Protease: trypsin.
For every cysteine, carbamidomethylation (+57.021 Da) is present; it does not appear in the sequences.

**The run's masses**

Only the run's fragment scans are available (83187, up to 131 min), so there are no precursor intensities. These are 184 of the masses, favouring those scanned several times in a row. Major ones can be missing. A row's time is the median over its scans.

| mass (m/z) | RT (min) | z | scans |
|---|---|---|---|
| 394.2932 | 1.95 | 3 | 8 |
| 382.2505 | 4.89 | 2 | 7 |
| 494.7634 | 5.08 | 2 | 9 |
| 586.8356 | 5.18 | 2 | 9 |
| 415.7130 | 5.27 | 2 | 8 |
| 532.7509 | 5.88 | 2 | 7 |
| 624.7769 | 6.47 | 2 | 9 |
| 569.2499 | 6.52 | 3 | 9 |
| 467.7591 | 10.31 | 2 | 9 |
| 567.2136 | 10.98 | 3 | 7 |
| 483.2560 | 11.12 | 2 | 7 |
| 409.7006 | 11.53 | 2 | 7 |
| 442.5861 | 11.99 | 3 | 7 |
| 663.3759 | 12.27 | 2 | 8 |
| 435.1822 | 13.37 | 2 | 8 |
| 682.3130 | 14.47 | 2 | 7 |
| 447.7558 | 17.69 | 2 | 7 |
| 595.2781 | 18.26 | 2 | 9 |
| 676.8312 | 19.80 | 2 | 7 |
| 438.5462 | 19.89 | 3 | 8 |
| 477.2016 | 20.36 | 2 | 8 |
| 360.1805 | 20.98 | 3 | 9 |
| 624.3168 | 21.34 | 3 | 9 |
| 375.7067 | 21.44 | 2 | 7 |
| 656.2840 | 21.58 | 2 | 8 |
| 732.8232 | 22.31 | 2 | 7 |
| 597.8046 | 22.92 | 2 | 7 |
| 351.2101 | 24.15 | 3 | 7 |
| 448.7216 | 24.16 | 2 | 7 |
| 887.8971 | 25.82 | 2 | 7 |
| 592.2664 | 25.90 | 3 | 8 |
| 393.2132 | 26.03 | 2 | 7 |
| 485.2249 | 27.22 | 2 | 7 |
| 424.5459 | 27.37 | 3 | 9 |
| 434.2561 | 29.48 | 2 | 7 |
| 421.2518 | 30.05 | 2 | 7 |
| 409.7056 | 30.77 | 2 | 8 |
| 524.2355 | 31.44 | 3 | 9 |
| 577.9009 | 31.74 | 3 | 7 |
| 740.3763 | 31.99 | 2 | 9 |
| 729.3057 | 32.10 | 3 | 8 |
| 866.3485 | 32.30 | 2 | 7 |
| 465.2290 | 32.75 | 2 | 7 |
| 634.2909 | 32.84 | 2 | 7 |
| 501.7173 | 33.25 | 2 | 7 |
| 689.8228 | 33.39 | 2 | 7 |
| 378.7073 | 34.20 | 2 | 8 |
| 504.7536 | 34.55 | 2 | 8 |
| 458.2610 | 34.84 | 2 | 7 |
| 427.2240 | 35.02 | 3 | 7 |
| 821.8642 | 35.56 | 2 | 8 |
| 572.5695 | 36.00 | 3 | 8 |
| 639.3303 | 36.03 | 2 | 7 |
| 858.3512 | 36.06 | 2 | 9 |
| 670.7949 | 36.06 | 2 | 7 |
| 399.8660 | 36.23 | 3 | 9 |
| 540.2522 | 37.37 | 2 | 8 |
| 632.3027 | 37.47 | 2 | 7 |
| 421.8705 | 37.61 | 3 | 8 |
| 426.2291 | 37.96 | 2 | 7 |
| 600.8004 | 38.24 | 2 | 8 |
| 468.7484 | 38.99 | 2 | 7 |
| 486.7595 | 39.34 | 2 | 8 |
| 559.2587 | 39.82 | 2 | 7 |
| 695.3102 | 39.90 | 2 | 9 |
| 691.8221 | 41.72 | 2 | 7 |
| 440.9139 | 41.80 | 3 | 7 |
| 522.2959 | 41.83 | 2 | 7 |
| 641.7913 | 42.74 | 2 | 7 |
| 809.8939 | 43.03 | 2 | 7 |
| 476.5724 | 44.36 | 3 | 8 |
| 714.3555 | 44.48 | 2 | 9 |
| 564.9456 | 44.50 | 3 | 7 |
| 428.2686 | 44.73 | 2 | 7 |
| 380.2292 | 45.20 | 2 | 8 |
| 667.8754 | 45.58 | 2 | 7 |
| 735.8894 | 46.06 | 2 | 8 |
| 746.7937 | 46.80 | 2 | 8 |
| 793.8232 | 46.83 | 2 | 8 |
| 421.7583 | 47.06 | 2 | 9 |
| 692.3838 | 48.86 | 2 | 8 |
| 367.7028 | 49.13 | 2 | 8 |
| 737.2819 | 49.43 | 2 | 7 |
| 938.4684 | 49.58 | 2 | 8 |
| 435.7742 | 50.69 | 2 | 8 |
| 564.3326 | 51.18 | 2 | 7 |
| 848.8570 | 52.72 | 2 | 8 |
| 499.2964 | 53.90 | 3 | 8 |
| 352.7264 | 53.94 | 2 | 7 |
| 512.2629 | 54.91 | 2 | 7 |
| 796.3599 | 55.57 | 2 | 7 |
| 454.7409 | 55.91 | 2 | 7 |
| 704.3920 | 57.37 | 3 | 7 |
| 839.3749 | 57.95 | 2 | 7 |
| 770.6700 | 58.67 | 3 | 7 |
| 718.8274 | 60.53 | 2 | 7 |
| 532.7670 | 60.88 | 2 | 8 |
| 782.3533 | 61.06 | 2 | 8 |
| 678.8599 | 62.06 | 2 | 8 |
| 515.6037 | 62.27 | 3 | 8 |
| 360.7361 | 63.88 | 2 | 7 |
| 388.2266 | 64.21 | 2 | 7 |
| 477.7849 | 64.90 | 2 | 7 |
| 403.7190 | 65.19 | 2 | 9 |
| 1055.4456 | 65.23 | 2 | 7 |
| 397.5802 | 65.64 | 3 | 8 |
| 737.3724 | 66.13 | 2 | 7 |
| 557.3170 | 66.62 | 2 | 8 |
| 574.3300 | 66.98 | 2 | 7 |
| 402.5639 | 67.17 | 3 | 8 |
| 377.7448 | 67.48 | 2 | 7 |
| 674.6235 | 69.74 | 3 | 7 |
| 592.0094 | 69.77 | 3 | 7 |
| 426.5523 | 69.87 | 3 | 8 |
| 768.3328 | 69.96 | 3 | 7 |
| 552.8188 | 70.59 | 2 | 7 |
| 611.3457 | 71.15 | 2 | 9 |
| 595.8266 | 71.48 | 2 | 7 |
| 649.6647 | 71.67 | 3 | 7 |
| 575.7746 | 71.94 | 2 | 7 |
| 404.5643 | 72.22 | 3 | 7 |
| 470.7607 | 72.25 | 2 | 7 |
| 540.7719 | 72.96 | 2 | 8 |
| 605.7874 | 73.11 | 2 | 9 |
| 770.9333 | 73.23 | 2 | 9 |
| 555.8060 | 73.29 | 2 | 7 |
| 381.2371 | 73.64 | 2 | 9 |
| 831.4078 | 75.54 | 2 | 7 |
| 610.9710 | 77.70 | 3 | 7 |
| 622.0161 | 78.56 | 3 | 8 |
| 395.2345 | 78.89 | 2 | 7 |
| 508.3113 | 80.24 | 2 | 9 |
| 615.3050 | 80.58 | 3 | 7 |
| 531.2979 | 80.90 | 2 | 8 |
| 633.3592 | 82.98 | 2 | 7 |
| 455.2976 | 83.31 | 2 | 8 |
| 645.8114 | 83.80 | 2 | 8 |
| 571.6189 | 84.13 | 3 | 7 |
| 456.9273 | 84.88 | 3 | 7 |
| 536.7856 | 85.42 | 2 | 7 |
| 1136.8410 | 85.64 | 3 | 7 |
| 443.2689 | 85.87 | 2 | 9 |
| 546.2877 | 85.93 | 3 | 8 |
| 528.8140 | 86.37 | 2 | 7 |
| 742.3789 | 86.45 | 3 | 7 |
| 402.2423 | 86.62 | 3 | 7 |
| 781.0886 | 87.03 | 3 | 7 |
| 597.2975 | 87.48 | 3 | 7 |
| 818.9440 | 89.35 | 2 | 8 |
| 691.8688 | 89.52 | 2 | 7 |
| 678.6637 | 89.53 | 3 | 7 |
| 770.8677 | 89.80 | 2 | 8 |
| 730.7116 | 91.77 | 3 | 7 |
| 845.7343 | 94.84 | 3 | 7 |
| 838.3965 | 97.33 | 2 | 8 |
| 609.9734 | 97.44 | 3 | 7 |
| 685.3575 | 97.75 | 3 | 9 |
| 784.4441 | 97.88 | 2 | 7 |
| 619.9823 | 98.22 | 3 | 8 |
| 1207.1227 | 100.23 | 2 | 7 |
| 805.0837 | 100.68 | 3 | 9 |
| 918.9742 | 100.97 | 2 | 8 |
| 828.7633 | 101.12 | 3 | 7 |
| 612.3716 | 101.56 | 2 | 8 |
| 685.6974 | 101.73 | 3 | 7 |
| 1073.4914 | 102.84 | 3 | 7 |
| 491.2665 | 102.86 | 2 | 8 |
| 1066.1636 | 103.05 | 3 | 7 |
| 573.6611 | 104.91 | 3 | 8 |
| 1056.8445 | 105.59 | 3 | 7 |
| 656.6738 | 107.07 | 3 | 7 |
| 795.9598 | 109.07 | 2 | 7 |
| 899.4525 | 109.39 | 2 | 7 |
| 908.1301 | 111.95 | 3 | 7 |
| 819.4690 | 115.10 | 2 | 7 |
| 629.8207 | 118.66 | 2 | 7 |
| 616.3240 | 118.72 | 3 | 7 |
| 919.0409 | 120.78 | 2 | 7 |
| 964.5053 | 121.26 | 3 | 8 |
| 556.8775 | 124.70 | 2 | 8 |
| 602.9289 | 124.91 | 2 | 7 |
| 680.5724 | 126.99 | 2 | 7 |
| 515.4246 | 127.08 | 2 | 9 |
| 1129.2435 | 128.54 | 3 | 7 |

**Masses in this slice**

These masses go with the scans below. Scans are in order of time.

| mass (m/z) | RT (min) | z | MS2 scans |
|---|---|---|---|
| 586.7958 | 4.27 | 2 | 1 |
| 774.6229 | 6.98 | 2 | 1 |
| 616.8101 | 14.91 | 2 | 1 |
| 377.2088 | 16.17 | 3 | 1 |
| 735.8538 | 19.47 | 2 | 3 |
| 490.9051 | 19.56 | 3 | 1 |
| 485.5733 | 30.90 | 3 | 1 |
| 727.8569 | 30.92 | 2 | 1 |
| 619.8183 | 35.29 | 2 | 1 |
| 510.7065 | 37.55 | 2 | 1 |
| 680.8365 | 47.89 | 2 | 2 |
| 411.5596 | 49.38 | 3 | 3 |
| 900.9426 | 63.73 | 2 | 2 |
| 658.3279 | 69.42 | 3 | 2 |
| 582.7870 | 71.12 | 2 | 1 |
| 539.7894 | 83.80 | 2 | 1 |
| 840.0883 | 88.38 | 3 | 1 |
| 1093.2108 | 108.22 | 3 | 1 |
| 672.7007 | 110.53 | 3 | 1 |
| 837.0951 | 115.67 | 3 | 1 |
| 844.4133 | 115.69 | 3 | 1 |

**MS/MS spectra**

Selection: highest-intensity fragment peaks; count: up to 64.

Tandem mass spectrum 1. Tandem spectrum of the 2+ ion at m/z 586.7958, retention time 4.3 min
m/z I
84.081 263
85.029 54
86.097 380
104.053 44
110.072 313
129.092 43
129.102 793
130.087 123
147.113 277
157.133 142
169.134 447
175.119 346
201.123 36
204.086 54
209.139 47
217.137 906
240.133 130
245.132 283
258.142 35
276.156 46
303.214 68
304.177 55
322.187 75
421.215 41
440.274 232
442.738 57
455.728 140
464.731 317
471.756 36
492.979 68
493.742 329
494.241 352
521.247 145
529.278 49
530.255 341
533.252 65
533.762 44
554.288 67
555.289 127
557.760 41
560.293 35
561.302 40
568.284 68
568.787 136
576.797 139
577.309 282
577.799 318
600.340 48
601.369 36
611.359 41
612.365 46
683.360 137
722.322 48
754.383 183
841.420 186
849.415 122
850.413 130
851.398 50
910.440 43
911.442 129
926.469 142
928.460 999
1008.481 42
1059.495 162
First choice: IMSSAQDHKR, confident
Assignments: y8 at 928.460, a2 at 217.137, imm(L/I) at 86.097, y1 at 175.119, y9^2 at 530.255, p-H2O^2 at 577.799, y8^2 at 464.731, imm(H) at 110.072, b2 at 245.132, imm(K-NH3) at 84.081, y3 at 440.274, y7 at 841.420, y6 at 754.383, y9 at 1059.495, y9-H2O^2 at 521.247, y8-H2O^2 at 455.728, y5 at 683.360, y8-NH3 at 911.442, y4 at 555.289, y2 at 303.214, imm(M) at 104.053, y8-H2O at 910.440, y7^2 at 421.215

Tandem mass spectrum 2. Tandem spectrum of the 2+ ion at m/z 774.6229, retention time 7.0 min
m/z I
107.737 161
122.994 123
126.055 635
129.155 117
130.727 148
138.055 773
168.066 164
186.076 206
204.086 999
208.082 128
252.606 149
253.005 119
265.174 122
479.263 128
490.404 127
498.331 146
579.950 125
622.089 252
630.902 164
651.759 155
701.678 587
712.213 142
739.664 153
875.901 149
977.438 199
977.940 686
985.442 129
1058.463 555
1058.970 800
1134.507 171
First choice: no confident match

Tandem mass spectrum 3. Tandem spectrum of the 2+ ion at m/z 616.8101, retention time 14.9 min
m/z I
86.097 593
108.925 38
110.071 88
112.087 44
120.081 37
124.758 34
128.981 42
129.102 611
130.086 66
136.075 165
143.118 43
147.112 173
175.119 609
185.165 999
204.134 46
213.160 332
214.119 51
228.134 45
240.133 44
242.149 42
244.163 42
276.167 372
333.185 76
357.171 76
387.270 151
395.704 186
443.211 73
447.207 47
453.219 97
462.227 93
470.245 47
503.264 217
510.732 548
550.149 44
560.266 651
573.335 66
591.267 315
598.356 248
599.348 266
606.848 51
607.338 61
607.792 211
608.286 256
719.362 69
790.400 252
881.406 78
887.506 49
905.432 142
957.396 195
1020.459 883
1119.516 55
First choice: IVDDAKEEASR, confident
Assignments: a2 at 185.165, y9 at 1020.459, y10^2 at 560.266, y1 at 175.119, imm(L/I) at 86.097, y9^2 at 510.732, b2 at 213.160, y5 at 591.267, p-NH3^2 at 608.286, y7 at 790.400, p-H2O^2 at 607.792, y7^2 at 395.704, y8 at 905.432, y8^2 at 453.219, y4 at 462.227, y3 at 333.185, b4 at 443.211, y6 at 719.362, y10 at 1119.516, imm(R-NH3) at 112.087

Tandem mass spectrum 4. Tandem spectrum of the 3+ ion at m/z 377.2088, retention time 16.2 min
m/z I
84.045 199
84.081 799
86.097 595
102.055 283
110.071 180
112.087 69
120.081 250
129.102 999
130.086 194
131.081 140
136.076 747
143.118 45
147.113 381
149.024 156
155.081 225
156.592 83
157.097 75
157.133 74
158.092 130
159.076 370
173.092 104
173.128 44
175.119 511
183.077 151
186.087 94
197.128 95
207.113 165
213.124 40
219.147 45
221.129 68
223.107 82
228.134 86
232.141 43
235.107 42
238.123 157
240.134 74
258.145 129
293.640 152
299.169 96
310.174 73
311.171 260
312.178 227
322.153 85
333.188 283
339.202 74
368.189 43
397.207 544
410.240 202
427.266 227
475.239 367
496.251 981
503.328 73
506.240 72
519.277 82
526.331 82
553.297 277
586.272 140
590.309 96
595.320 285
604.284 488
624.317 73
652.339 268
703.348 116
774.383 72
First choice: KLNAVEYHR, confident
Assignments: imm(K-NH3) at 84.081, imm(Y) at 136.076, imm(L/I) at 86.097, y1 at 175.119, y4 at 604.284, y3 at 475.239, imm(E) at 102.055, b4 at 427.266, y2 at 312.178, b4-NH3 at 410.240, imm(E-H2O) at 84.045, imm(H) at 110.071, y3^2 at 238.123, y4-H2O^2 at 293.640, y4-H2O at 586.272, y1-NH3 at 158.092, y5 at 703.348, LNA internal at 299.169, y2^2 at 156.592, b5 at 526.331, b3-NH3 at 339.202, y6 at 774.383, imm(R-NH3) at 112.087

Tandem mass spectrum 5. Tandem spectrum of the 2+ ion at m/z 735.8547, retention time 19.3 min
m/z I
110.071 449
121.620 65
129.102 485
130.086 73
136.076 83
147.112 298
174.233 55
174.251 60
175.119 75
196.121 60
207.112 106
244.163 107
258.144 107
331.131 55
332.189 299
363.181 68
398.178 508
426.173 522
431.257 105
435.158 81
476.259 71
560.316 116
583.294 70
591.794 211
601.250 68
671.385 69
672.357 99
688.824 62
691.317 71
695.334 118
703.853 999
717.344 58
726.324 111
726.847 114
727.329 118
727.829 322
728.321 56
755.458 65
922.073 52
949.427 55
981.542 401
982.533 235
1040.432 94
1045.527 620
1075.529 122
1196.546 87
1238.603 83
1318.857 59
First choice: SSNHPEM[+15.9949]IQVGQK, confident
Assignments: p-CH4SO^2 at 703.853, y9 at 1045.527, b4 at 426.173, y1-H2O at 129.102, imm(H) at 110.071, y3 at 332.189, y1 at 147.112, y10^2 at 591.794, p-NH3^2 at 727.329, p-H2O^2 at 726.847, y2-NH3 at 258.144, y4 at 431.257, b9 at 1040.432, y1-NH3 at 130.086

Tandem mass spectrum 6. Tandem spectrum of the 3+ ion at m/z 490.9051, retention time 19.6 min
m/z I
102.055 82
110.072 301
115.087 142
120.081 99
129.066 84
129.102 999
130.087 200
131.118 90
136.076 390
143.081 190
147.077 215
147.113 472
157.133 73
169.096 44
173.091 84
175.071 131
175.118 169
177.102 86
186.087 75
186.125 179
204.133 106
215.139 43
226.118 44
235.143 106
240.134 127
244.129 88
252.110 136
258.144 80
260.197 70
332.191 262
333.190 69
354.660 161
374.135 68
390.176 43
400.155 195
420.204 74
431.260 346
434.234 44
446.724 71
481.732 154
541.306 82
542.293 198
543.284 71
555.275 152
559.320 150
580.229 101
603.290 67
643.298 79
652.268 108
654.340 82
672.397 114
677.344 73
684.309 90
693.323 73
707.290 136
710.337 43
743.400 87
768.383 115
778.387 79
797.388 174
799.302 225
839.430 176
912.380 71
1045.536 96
The same neutral mass as scan 5, in a different charge state and at about the same time. The peaks in common include scan 5's y1, y3, y4 and y9.
First choice: SSNHPEM[+15.9949]IQVGQK, confident
Assignments: y1-H2O at 129.102, y1 at 147.113, y4 at 431.260, imm(H) at 110.072, y3 at 332.191, b7 at 799.302, a2 at 147.077, y1-NH3 at 130.087, y5-NH3 at 542.293, b7^2 at 400.155, y5 at 559.320, b2 at 175.071, y6 at 672.397, b6 at 652.268, y9 at 1045.536, imm(E) at 102.055, y2-NH3 at 258.144, b8 at 912.380, PEM[+15.9949] internal at 374.135
Another precursor seems to contribute: AAANVSTGYK, charge 2, m/z 491.25; its peaks: b2 at 143.081, y5 at 555.275, y6 at 654.340, y7 at 768.383, y8 at 839.430

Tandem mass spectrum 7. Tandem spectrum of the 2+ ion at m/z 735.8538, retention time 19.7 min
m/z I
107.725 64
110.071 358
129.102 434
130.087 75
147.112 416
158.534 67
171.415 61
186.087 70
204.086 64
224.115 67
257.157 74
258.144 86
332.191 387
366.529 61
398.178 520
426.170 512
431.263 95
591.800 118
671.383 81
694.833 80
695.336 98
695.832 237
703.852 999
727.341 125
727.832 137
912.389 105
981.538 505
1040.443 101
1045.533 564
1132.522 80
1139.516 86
The same neutral mass as scan 6, at another charge and at about the same time. Recurring here: scan 6's b8, y1, y3, y4 and y9.
First choice: SSNHPEM[+15.9949]IQVGQK, confident
Assignments: p-CH4SO^2 at 703.852, y9 at 1045.533, a4 at 398.178, b4 at 426.170, y9-CH4SO at 981.538, y1-H2O at 129.102, y1 at 147.112, y3 at 332.191, imm(H) at 110.071, p-NH3^2 at 727.341, y10^2 at 591.800, b8 at 912.389, b9 at 1040.443, y4 at 431.263, y2-NH3 at 258.144, b10 at 1139.516, y1-NH3 at 130.087, GQ internal at 186.087

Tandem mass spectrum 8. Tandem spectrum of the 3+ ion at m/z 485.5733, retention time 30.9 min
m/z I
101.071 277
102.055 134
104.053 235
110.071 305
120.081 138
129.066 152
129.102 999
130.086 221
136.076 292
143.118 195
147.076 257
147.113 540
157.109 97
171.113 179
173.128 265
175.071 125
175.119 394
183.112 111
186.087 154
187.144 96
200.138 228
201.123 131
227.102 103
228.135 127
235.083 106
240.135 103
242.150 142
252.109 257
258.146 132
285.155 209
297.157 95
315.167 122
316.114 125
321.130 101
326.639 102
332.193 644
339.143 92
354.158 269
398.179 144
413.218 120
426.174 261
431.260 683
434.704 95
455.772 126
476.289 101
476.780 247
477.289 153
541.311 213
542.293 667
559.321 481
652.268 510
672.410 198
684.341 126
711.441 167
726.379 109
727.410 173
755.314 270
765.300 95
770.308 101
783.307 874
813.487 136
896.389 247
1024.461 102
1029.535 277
Against scan 7, this peptide measures about 15.99 Da lighter. Shared peaks include scan 7's b4, y1, y3 and y4. Moved by the same mass: scan 7's b8 to 896.389, b9 to 1024.461, y9 to 1029.535.
First choice: SSNHPEMIQVGQK, confident
Assignments: y1-H2O at 129.102, b7 at 783.307, y4 at 431.260, y5-NH3 at 542.293, y3 at 332.193, y1 at 147.113, b6 at 652.268, y5 at 559.321, imm(H) at 110.071, imm(Q) at 101.071, y9 at 1029.535, a7 at 755.314, b4 at 426.174, NH internal at 252.109, a2 at 147.076, b8 at 896.389, imm(M) at 104.053, QV-CO internal at 200.138, y1-NH3 at 130.086, QVG internal at 285.155, y6 at 672.410, GQ internal at 186.087, a4 at 398.179, IQ internal at 242.150, imm(E) at 102.055, y2-NH3 at 258.146, QV internal at 228.135, y12^2 at 684.341, b2 at 175.071, y3-NH3 at 315.167, PE internal at 227.102, b9 at 1024.461, b6^2 at 326.639, SNH-H2O internal at 321.130, b7-H2O at 765.300, SNH internal at 339.143

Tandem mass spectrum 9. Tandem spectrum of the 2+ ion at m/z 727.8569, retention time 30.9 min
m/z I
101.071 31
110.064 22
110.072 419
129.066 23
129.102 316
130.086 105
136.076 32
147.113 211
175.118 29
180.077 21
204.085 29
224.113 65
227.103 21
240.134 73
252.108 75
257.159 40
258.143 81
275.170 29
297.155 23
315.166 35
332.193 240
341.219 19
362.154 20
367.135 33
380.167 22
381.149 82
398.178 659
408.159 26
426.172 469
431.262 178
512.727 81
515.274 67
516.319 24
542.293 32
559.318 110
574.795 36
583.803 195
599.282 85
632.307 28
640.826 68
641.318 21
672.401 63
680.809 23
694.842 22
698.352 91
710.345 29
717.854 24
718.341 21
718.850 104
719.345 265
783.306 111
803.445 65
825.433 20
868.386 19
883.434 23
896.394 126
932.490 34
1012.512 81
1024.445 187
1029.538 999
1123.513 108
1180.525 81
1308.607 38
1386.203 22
Same neutral mass as scan 8, in a different charge state and at about the same time. Recurring here: scan 8's b8, b9, y1, y3, y4, y5, y6 and y9.
First choice: SSNHPEMIQVGQK, confident
Assignments: y9 at 1029.538, a4 at 398.178, b4 at 426.172, imm(H) at 110.072, y1-H2O at 129.102, p-NH3^2 at 719.345, y3 at 332.193, y1 at 147.113, y10^2 at 583.803, b9 at 1024.445, y4 at 431.262, b8 at 896.394, b7 at 783.306, y5 at 559.318, b10 at 1123.513, y1-NH3 at 130.086, p-H2O^2 at 718.850, PEMIQV internal at 698.352, PEMIQ internal at 599.282, y2-NH3 at 258.143, y9-NH3 at 1012.512, b9^2 at 512.727, b11 at 1180.525, NH internal at 252.108, y11^2 at 640.826, y9^2 at 515.274, y7 at 803.445, NH-CO internal at 224.113, y6 at 672.401, y2-H2O at 257.159, b12 at 1308.607, y10-H2O^2 at 574.795, y3-NH3 at 315.166, y8 at 932.490, y5-NH3 at 542.293, imm(Q) at 101.071, y2 at 275.170, y11-NH3^2 at 632.307, b4-H2O at 408.159, PE internal at 227.103, IQV internal at 341.219

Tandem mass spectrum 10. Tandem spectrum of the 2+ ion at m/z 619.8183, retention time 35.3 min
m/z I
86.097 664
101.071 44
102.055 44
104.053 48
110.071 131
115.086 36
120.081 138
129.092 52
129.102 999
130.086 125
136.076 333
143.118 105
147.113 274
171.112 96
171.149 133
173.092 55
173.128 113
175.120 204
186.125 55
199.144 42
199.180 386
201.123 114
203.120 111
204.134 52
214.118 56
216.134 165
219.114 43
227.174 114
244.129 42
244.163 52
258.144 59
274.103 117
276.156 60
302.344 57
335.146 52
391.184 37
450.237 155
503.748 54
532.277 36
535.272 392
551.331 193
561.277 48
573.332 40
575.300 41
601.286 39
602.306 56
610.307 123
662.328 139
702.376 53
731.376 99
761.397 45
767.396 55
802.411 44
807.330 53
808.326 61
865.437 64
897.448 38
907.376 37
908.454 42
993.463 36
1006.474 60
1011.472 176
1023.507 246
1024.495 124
First choice: SKDFVTAVDEK, confident
Assignments: y1-H2O at 129.102, y1 at 147.113, y9 at 1023.507, b2 at 216.134, y6 at 662.328, imm(F) at 120.081, y1-NH3 at 130.086, b7-H2O at 731.376, y2 at 276.156, y9-NH3 at 1006.474, y2-H2O at 258.144, y9-NH3^2 at 503.748, y5 at 561.277, y7 at 761.397, imm(E) at 102.055, y8 at 908.454, y3 at 391.184

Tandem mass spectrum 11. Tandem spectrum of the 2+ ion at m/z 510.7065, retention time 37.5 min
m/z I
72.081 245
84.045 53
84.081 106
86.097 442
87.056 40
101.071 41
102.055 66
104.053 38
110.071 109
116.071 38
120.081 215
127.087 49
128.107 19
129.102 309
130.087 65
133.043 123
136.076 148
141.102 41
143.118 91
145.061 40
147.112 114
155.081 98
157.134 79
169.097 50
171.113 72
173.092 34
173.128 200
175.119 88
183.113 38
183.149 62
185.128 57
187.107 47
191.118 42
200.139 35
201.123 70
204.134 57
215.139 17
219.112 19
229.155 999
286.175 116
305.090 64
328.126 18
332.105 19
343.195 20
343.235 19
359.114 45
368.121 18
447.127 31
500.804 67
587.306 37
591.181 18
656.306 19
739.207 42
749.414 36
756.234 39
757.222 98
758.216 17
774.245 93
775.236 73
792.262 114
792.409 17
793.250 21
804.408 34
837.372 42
First choice: SGCNGDSGGPL, confident
Assignments: y2 at 229.155, imm(L/I) at 86.097, imm(C(cam)) at 133.043, y3 at 286.175, b9 at 792.262, b9-H2O at 774.245, b9-NH3 at 775.236, b3 at 305.090, imm(N) at 87.056, b2 at 145.061, CNGD internal at 447.127, y4 at 343.195, b6 at 591.181

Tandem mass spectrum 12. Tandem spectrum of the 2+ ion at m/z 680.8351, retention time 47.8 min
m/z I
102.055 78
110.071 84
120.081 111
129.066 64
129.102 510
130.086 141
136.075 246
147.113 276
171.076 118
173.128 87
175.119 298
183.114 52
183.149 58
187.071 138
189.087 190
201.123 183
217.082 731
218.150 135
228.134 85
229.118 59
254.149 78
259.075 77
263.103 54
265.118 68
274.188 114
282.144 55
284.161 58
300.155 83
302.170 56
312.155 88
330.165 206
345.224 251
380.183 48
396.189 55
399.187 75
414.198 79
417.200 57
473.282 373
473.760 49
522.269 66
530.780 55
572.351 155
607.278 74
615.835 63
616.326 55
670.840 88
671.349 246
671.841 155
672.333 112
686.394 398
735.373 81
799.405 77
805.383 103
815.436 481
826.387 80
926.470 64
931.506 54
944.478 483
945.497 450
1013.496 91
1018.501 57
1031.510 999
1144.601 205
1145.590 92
First choice: TDLSEENVQAVR, probable
Assignments: y9 at 1031.510, b2 at 217.082, y8 at 944.478, y7 at 815.436, y6 at 686.394, y4 at 473.282, y1 at 175.119, y3 at 345.224, b3 at 330.165, y10 at 1144.601, a2 at 189.087, LS internal at 201.123, y5 at 572.351, y2 at 274.188, y9-H2O at 1013.496, b3-H2O at 312.155, LS-CO internal at 173.128, VQ internal at 228.134, imm(E) at 102.055, b4-H2O at 399.187, y8-H2O at 926.470, DL internal at 229.118, b4 at 417.200, a3 at 302.170, LS-H2O internal at 183.114

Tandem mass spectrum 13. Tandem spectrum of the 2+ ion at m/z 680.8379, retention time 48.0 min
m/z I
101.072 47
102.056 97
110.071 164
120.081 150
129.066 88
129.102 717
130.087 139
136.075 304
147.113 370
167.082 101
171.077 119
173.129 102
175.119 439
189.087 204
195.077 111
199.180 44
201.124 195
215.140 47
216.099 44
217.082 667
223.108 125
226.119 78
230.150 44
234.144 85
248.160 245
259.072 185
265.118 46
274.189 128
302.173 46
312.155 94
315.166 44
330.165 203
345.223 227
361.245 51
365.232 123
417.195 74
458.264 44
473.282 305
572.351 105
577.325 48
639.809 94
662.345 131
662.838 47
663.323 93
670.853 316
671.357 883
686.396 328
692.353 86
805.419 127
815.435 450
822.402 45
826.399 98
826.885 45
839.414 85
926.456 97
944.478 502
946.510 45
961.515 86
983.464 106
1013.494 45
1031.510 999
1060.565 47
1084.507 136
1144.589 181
Same precursor as scan 12 and at about the same time. Shared peaks include that scan's y3, y4, y5, y6, y7, y8, y9 and y10.
First choice: TDLSEENVQAVR, confident
Assignments: y9 at 1031.510, b2 at 217.082, y8 at 944.478, y7 at 815.435, y1 at 175.119, y6 at 686.396, y4 at 473.282, y3 at 345.223, a2 at 189.087, b3 at 330.165, LS internal at 201.124, y10 at 1144.589, y2 at 274.189, y5 at 572.351, LS-CO internal at 173.129, imm(E) at 102.056, b3-H2O at 312.155, b4 at 417.195, imm(Q) at 101.072, a3 at 302.173, y9-H2O at 1013.494

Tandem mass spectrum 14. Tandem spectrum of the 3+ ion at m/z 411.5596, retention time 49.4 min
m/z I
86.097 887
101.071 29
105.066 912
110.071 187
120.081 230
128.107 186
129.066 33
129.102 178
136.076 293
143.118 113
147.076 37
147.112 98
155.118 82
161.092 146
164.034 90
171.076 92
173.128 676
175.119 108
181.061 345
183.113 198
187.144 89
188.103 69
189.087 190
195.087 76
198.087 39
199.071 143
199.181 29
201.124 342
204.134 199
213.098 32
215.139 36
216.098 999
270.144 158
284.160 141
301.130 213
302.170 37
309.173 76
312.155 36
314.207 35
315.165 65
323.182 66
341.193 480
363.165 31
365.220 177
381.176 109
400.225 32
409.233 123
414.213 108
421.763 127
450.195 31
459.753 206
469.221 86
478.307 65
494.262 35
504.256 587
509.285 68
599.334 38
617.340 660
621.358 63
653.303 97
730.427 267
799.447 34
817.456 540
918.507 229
First choice: SQVTSLLYHGK, confident
Assignments: b2 at 216.098, imm(L/I) at 86.097, VT-CO internal at 173.128, y5 at 617.340, y4 at 504.256, y7 at 817.456, y3 at 341.193, VT internal at 201.124, imm(Y) at 136.076, y6 at 730.427, y8 at 918.507, YH internal at 301.130, y8^2 at 459.753, y2 at 204.134, VT-H2O internal at 183.113, TS internal at 189.087, imm(H) at 110.071, y1-H2O at 129.102, TS-CO internal at 161.092, b2-NH3 at 199.071, TSL-H2O internal at 284.160, y7^2 at 409.233, LYH internal at 414.213, y1 at 147.112, TS-H2O internal at 171.076, HG internal at 195.087, y5^2 at 309.173, a2 at 188.103, y9^2 at 509.285, y3-H2O at 323.182, b3 at 315.165, b2-H2O at 198.087, TSL internal at 302.170, SLL internal at 314.207, y7-H2O at 799.447, y7-H2O^2 at 400.225, imm(Q) at 101.071

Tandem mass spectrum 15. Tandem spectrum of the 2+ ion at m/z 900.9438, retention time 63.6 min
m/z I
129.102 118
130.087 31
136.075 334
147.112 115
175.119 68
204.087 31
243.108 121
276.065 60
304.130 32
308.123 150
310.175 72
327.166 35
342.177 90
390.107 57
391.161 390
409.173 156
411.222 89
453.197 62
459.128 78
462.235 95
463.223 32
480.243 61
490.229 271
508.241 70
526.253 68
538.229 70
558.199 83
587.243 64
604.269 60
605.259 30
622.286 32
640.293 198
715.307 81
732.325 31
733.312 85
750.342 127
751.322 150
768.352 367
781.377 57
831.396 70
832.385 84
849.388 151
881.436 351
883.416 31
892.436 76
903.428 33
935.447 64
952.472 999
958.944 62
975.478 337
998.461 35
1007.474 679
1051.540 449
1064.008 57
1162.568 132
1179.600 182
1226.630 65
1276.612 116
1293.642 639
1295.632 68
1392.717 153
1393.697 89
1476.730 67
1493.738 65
First choice: SGYTVNQVAIQNDTYK, confident
Assignments: y8 at 952.472, y11 at 1293.642, y9 at 1051.540, b4-H2O at 391.161, y6 at 768.352, y7 at 881.436, imm(Y) at 136.075, b5-H2O at 490.229, y5 at 640.293, y10 at 1179.600, b4 at 409.173, y12 at 1392.717, y6-NH3 at 751.322, b3 at 308.123, y10-NH3 at 1162.568, b7 at 750.342, NQ internal at 243.108, y1-H2O at 129.102, y11-NH3 at 1276.612, y1 at 147.112, VNQ internal at 342.177, y3 at 411.222, b7-NH3 at 733.312, b8-NH3 at 832.385, p-NH3^2 at 892.436, y2 at 310.175, b5 at 508.241, b8-H2O at 831.396, y4 at 526.253, y13-NH3 at 1476.730, y8-NH3 at 935.447, a5 at 480.243, b6-H2O at 604.269, b9-NH3 at 903.428, b6 at 622.286, b7-H2O at 732.325, y1-NH3 at 130.087, b6-NH3 at 605.259

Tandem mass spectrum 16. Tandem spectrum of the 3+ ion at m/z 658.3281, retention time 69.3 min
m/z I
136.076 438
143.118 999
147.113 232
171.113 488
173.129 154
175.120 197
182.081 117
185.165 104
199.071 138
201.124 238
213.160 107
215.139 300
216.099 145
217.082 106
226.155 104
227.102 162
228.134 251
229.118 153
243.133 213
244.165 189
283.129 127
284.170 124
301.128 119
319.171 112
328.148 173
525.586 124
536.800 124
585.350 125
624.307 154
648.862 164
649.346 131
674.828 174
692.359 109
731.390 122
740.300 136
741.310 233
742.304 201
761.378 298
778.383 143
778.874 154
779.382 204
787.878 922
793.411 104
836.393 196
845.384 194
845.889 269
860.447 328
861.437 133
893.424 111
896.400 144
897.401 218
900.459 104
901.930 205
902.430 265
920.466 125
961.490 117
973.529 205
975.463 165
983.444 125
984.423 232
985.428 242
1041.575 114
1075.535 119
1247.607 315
First choice: GLLDPETPKEDSPFYHK, confident
Assignments: a2 at 143.118, y13^2 at 787.878, b2 at 171.113, imm(Y) at 136.076, y10 at 1247.607, y14^2+i at 845.889, y15^2+i at 902.430, y1 at 147.113, y15^2 at 901.930, y13-H2O^2+i at 779.382, b15-H2O^2 at 836.393, y14^2 at 845.384, y11^2 at 674.828, PET internal at 328.148, y13-H2O^2 at 778.874, y10^2 at 624.307, y6 at 778.383, y2 at 284.170, y7 at 893.424

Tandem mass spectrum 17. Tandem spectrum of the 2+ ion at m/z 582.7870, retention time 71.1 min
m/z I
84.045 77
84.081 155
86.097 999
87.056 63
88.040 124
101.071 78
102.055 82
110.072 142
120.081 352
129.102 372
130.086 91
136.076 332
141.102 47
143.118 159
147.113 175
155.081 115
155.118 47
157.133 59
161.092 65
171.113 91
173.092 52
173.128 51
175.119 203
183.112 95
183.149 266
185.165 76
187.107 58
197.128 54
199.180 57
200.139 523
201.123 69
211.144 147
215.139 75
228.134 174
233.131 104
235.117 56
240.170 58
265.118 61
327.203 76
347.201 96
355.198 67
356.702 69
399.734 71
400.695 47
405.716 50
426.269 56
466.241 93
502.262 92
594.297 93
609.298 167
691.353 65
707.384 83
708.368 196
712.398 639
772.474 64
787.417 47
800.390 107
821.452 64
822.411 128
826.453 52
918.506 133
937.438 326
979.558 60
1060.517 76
First choice: NLDDLQSGFR, confident
Assignments: imm(L/I) at 86.097, a2 at 200.139, imm(F) at 120.081, y8 at 937.438, y1 at 175.119, b2 at 228.134, y7 at 822.411, imm(D) at 88.040, y4 at 466.241, y5 at 594.297, y6 at 707.384, imm(Q) at 101.071, imm(Q-NH3) at 84.045, a1 at 87.056

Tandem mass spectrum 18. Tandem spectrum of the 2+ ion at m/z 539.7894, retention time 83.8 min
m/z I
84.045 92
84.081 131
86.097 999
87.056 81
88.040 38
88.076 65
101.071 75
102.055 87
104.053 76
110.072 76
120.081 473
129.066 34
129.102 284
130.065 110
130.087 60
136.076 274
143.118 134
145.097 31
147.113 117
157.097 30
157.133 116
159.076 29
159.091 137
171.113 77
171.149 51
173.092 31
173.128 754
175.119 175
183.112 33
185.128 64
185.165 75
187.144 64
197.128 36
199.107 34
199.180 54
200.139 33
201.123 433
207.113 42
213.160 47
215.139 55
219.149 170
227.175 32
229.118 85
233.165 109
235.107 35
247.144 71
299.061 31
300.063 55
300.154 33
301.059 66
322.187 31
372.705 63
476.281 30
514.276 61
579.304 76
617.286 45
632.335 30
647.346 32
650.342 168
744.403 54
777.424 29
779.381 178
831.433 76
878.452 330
First choice: TVVEAWAFR, confident
Assignments: a2 at 173.128, imm(F) at 120.081, b2 at 201.123, y7 at 878.452, y6 at 779.381, y1 at 175.119, y5 at 650.342, imm(W) at 159.091, imm(E-H2O) at 84.045, imm(E) at 102.055, y4 at 579.304, b2-H2O at 183.112, VEA internal at 300.154, y2 at 322.187

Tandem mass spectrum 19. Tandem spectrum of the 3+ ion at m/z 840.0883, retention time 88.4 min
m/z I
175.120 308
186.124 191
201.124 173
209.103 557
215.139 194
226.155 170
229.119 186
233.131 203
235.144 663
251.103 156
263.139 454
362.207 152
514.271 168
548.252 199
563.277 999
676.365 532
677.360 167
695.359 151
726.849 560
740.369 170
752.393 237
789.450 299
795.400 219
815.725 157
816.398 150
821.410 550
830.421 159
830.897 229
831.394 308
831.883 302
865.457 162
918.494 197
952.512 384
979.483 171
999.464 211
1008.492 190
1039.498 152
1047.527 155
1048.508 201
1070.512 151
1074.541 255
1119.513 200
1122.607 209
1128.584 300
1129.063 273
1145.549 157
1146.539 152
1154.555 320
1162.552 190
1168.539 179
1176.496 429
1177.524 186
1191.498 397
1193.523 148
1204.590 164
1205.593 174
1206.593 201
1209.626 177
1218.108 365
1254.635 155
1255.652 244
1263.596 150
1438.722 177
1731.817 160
First choice: YVVEAPKPEELTDEELLGSNSAK, probable
Assignments: y6 at 563.277, a2 at 235.144, y7 at 676.365, b2 at 263.139, y21^2 at 1128.584, y8 at 789.450, b11 at 1255.652, y9 at 918.494, y11 at 1162.552, y2-NH3 at 201.124, y16 at 1731.817, y11-NH3 at 1145.549, y10 at 1047.527, b3 at 362.207, y20-NH3^2 at 1070.512, y12 at 1263.596

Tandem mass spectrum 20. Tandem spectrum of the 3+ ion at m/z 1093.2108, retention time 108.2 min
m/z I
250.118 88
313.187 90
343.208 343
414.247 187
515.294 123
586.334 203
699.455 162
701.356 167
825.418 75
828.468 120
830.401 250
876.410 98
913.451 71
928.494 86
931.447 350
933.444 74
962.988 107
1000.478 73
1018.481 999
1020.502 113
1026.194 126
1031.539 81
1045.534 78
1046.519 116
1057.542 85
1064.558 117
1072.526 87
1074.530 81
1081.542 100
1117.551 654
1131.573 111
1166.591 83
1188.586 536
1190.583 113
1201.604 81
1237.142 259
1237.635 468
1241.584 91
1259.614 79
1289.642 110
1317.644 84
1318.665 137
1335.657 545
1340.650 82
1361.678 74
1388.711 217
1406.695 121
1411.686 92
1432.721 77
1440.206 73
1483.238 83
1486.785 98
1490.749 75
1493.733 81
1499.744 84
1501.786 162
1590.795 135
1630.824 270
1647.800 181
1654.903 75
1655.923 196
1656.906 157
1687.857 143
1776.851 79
First choice: AIQGTEFEGLKDVLEGPSAFAVSTEDATAPAR, confident
Assignments: y10 at 1018.481, y11 at 1117.551, y13 at 1335.657, y12 at 1188.586, y9 at 931.447, y3 at 343.208, b15 at 1630.824, y8 at 830.401, b13 at 1388.711, y6 at 586.334, y4 at 414.247, y17 at 1647.800, y7 at 701.356, b14 at 1501.786, b16 at 1687.857, y16 at 1590.795, y5 at 515.294, y14 at 1406.695, b10 at 1046.519, b12 at 1289.642, b19-H2O^2 at 962.988, b8 at 876.410, b3 at 313.187, b21-NH3^2 at 1072.526, y13-H2O at 1317.644, y29^2 at 1483.238, y15 at 1493.733, y24^2 at 1201.604, y18 at 1776.851, b20^2 at 1045.534, b9 at 933.444, y10-H2O at 1000.478, y9-H2O at 913.451

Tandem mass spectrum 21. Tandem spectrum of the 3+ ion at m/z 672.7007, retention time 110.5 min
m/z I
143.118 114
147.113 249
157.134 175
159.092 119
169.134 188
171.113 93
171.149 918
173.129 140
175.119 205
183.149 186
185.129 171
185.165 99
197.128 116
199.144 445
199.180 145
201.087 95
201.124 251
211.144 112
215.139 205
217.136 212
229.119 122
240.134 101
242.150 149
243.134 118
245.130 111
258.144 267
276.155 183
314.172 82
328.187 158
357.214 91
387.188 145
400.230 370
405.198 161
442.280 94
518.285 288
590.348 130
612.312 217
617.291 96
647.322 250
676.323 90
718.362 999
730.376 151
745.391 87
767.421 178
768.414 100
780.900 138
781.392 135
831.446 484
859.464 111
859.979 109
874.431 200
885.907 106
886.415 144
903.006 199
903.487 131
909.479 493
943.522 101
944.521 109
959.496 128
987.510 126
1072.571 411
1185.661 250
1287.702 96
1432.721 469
First choice: VVTGVKPFDELIAEIEEK, confident
Assignments: y6 at 718.362, a2 at 171.149, y16^2 at 909.479, y7 at 831.446, y12 at 1432.721, b2 at 199.144, b10 at 1072.571, y4 at 518.285, y2-H2O at 258.144, VT internal at 201.124, b11 at 1185.661, y5 at 647.322, y1 at 147.113, EL-CO internal at 215.139, y2 at 276.155, IA-CO internal at 157.134, IA internal at 185.129, y3 at 405.198, y3-H2O at 387.188, VT-CO internal at 173.129, EL internal at 243.134, PF internal at 245.130, y8 at 944.521, b9 at 943.522, AE internal at 201.087, b4 at 357.214, IAE internal at 314.172

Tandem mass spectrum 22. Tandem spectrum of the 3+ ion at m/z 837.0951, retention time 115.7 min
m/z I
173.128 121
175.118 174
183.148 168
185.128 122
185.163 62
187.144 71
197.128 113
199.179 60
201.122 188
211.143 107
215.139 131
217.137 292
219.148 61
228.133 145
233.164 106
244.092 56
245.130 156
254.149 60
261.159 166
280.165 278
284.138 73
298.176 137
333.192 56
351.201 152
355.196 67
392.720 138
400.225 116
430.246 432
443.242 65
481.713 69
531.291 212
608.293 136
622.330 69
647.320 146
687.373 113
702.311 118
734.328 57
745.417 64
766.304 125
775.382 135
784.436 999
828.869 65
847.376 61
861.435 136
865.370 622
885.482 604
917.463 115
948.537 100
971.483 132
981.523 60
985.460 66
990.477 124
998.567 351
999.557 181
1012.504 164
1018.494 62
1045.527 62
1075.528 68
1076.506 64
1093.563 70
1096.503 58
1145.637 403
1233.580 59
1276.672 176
First choice: MLYDDAGVPISAMFITPGVTPWK, probable
Assignments: y7 at 784.436, b8 at 865.370, y8 at 885.482, y3 at 430.246, y10 at 1145.637, y9 at 998.567, a2 at 217.137, PIS-H2O internal at 280.165, y4 at 531.291, IS internal at 201.122, y11 at 1276.672, PI-CO internal at 183.148, FI internal at 261.159, b2 at 245.130, PISAMF internal at 647.320, AGV internal at 228.133, y7^2 at 392.720, PIS internal at 298.176, IT internal at 215.139, b7 at 766.304, IS-CO internal at 173.128, y6 at 687.373, VP internal at 197.128, PI internal at 211.143, FI-CO internal at 233.164, PW internal at 284.138, IT-CO internal at 187.144, b10 at 1075.528, TPGV internal at 355.196, y8^2 at 443.242, b8-H2O at 847.376, GVP internal at 254.149, y9-NH3 at 981.523, b12 at 1233.580, y2 at 333.192, DAG internal at 244.092

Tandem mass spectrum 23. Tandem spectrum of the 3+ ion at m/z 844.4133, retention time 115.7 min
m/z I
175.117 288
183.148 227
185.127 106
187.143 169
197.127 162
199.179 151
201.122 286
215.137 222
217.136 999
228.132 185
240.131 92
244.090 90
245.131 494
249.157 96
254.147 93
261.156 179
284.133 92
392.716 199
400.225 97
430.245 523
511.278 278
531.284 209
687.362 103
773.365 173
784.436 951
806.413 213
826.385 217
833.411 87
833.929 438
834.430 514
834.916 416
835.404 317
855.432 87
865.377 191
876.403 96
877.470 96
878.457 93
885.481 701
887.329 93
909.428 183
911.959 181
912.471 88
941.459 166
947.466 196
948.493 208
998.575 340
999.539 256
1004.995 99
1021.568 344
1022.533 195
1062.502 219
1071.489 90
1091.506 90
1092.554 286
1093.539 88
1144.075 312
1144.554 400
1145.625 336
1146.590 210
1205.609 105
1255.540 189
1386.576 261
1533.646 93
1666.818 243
First choice: unidentified

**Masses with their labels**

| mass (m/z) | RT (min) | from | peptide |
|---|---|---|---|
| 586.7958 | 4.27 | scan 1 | IMSSAQDHKR |
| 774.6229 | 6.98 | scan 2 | unknown |
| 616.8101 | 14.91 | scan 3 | IVDDAKEEASR |
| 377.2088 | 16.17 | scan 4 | KLNAVEYHR |
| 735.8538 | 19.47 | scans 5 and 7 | SSNHPEM[+15.9949]IQVGQK |
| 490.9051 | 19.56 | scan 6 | SSNHPEM[+15.9949]IQVGQK |
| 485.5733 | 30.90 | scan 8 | SSNHPEMIQVGQK |
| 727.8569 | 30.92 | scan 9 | SSNHPEMIQVGQK |
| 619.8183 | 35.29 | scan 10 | SKDFVTAVDEK |
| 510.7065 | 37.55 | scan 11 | SGCNGDSGGPL |
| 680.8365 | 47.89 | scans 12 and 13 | TDLSEENVQAVR |
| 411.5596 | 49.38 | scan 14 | SQVTSLLYHGK |
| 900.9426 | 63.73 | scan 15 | SGYTVNQVAIQNDTYK |
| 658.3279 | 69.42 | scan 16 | GLLDPETPKEDSPFYHK |
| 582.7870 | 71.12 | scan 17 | NLDDLQSGFR |
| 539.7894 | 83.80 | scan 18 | TVVEAWAFR |
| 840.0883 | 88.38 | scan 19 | YVVEAPKPEELTDEELLGSNSAK |
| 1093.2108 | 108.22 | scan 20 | AIQGTEFEGLKDVLEGPSAFAVSTEDATAPAR |
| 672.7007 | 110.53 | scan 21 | VVTGVKPFDELIAEIEEK |
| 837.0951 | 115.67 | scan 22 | MLYDDAGVPISAMFITPGVTPWK |
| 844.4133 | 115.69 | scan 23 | unknown |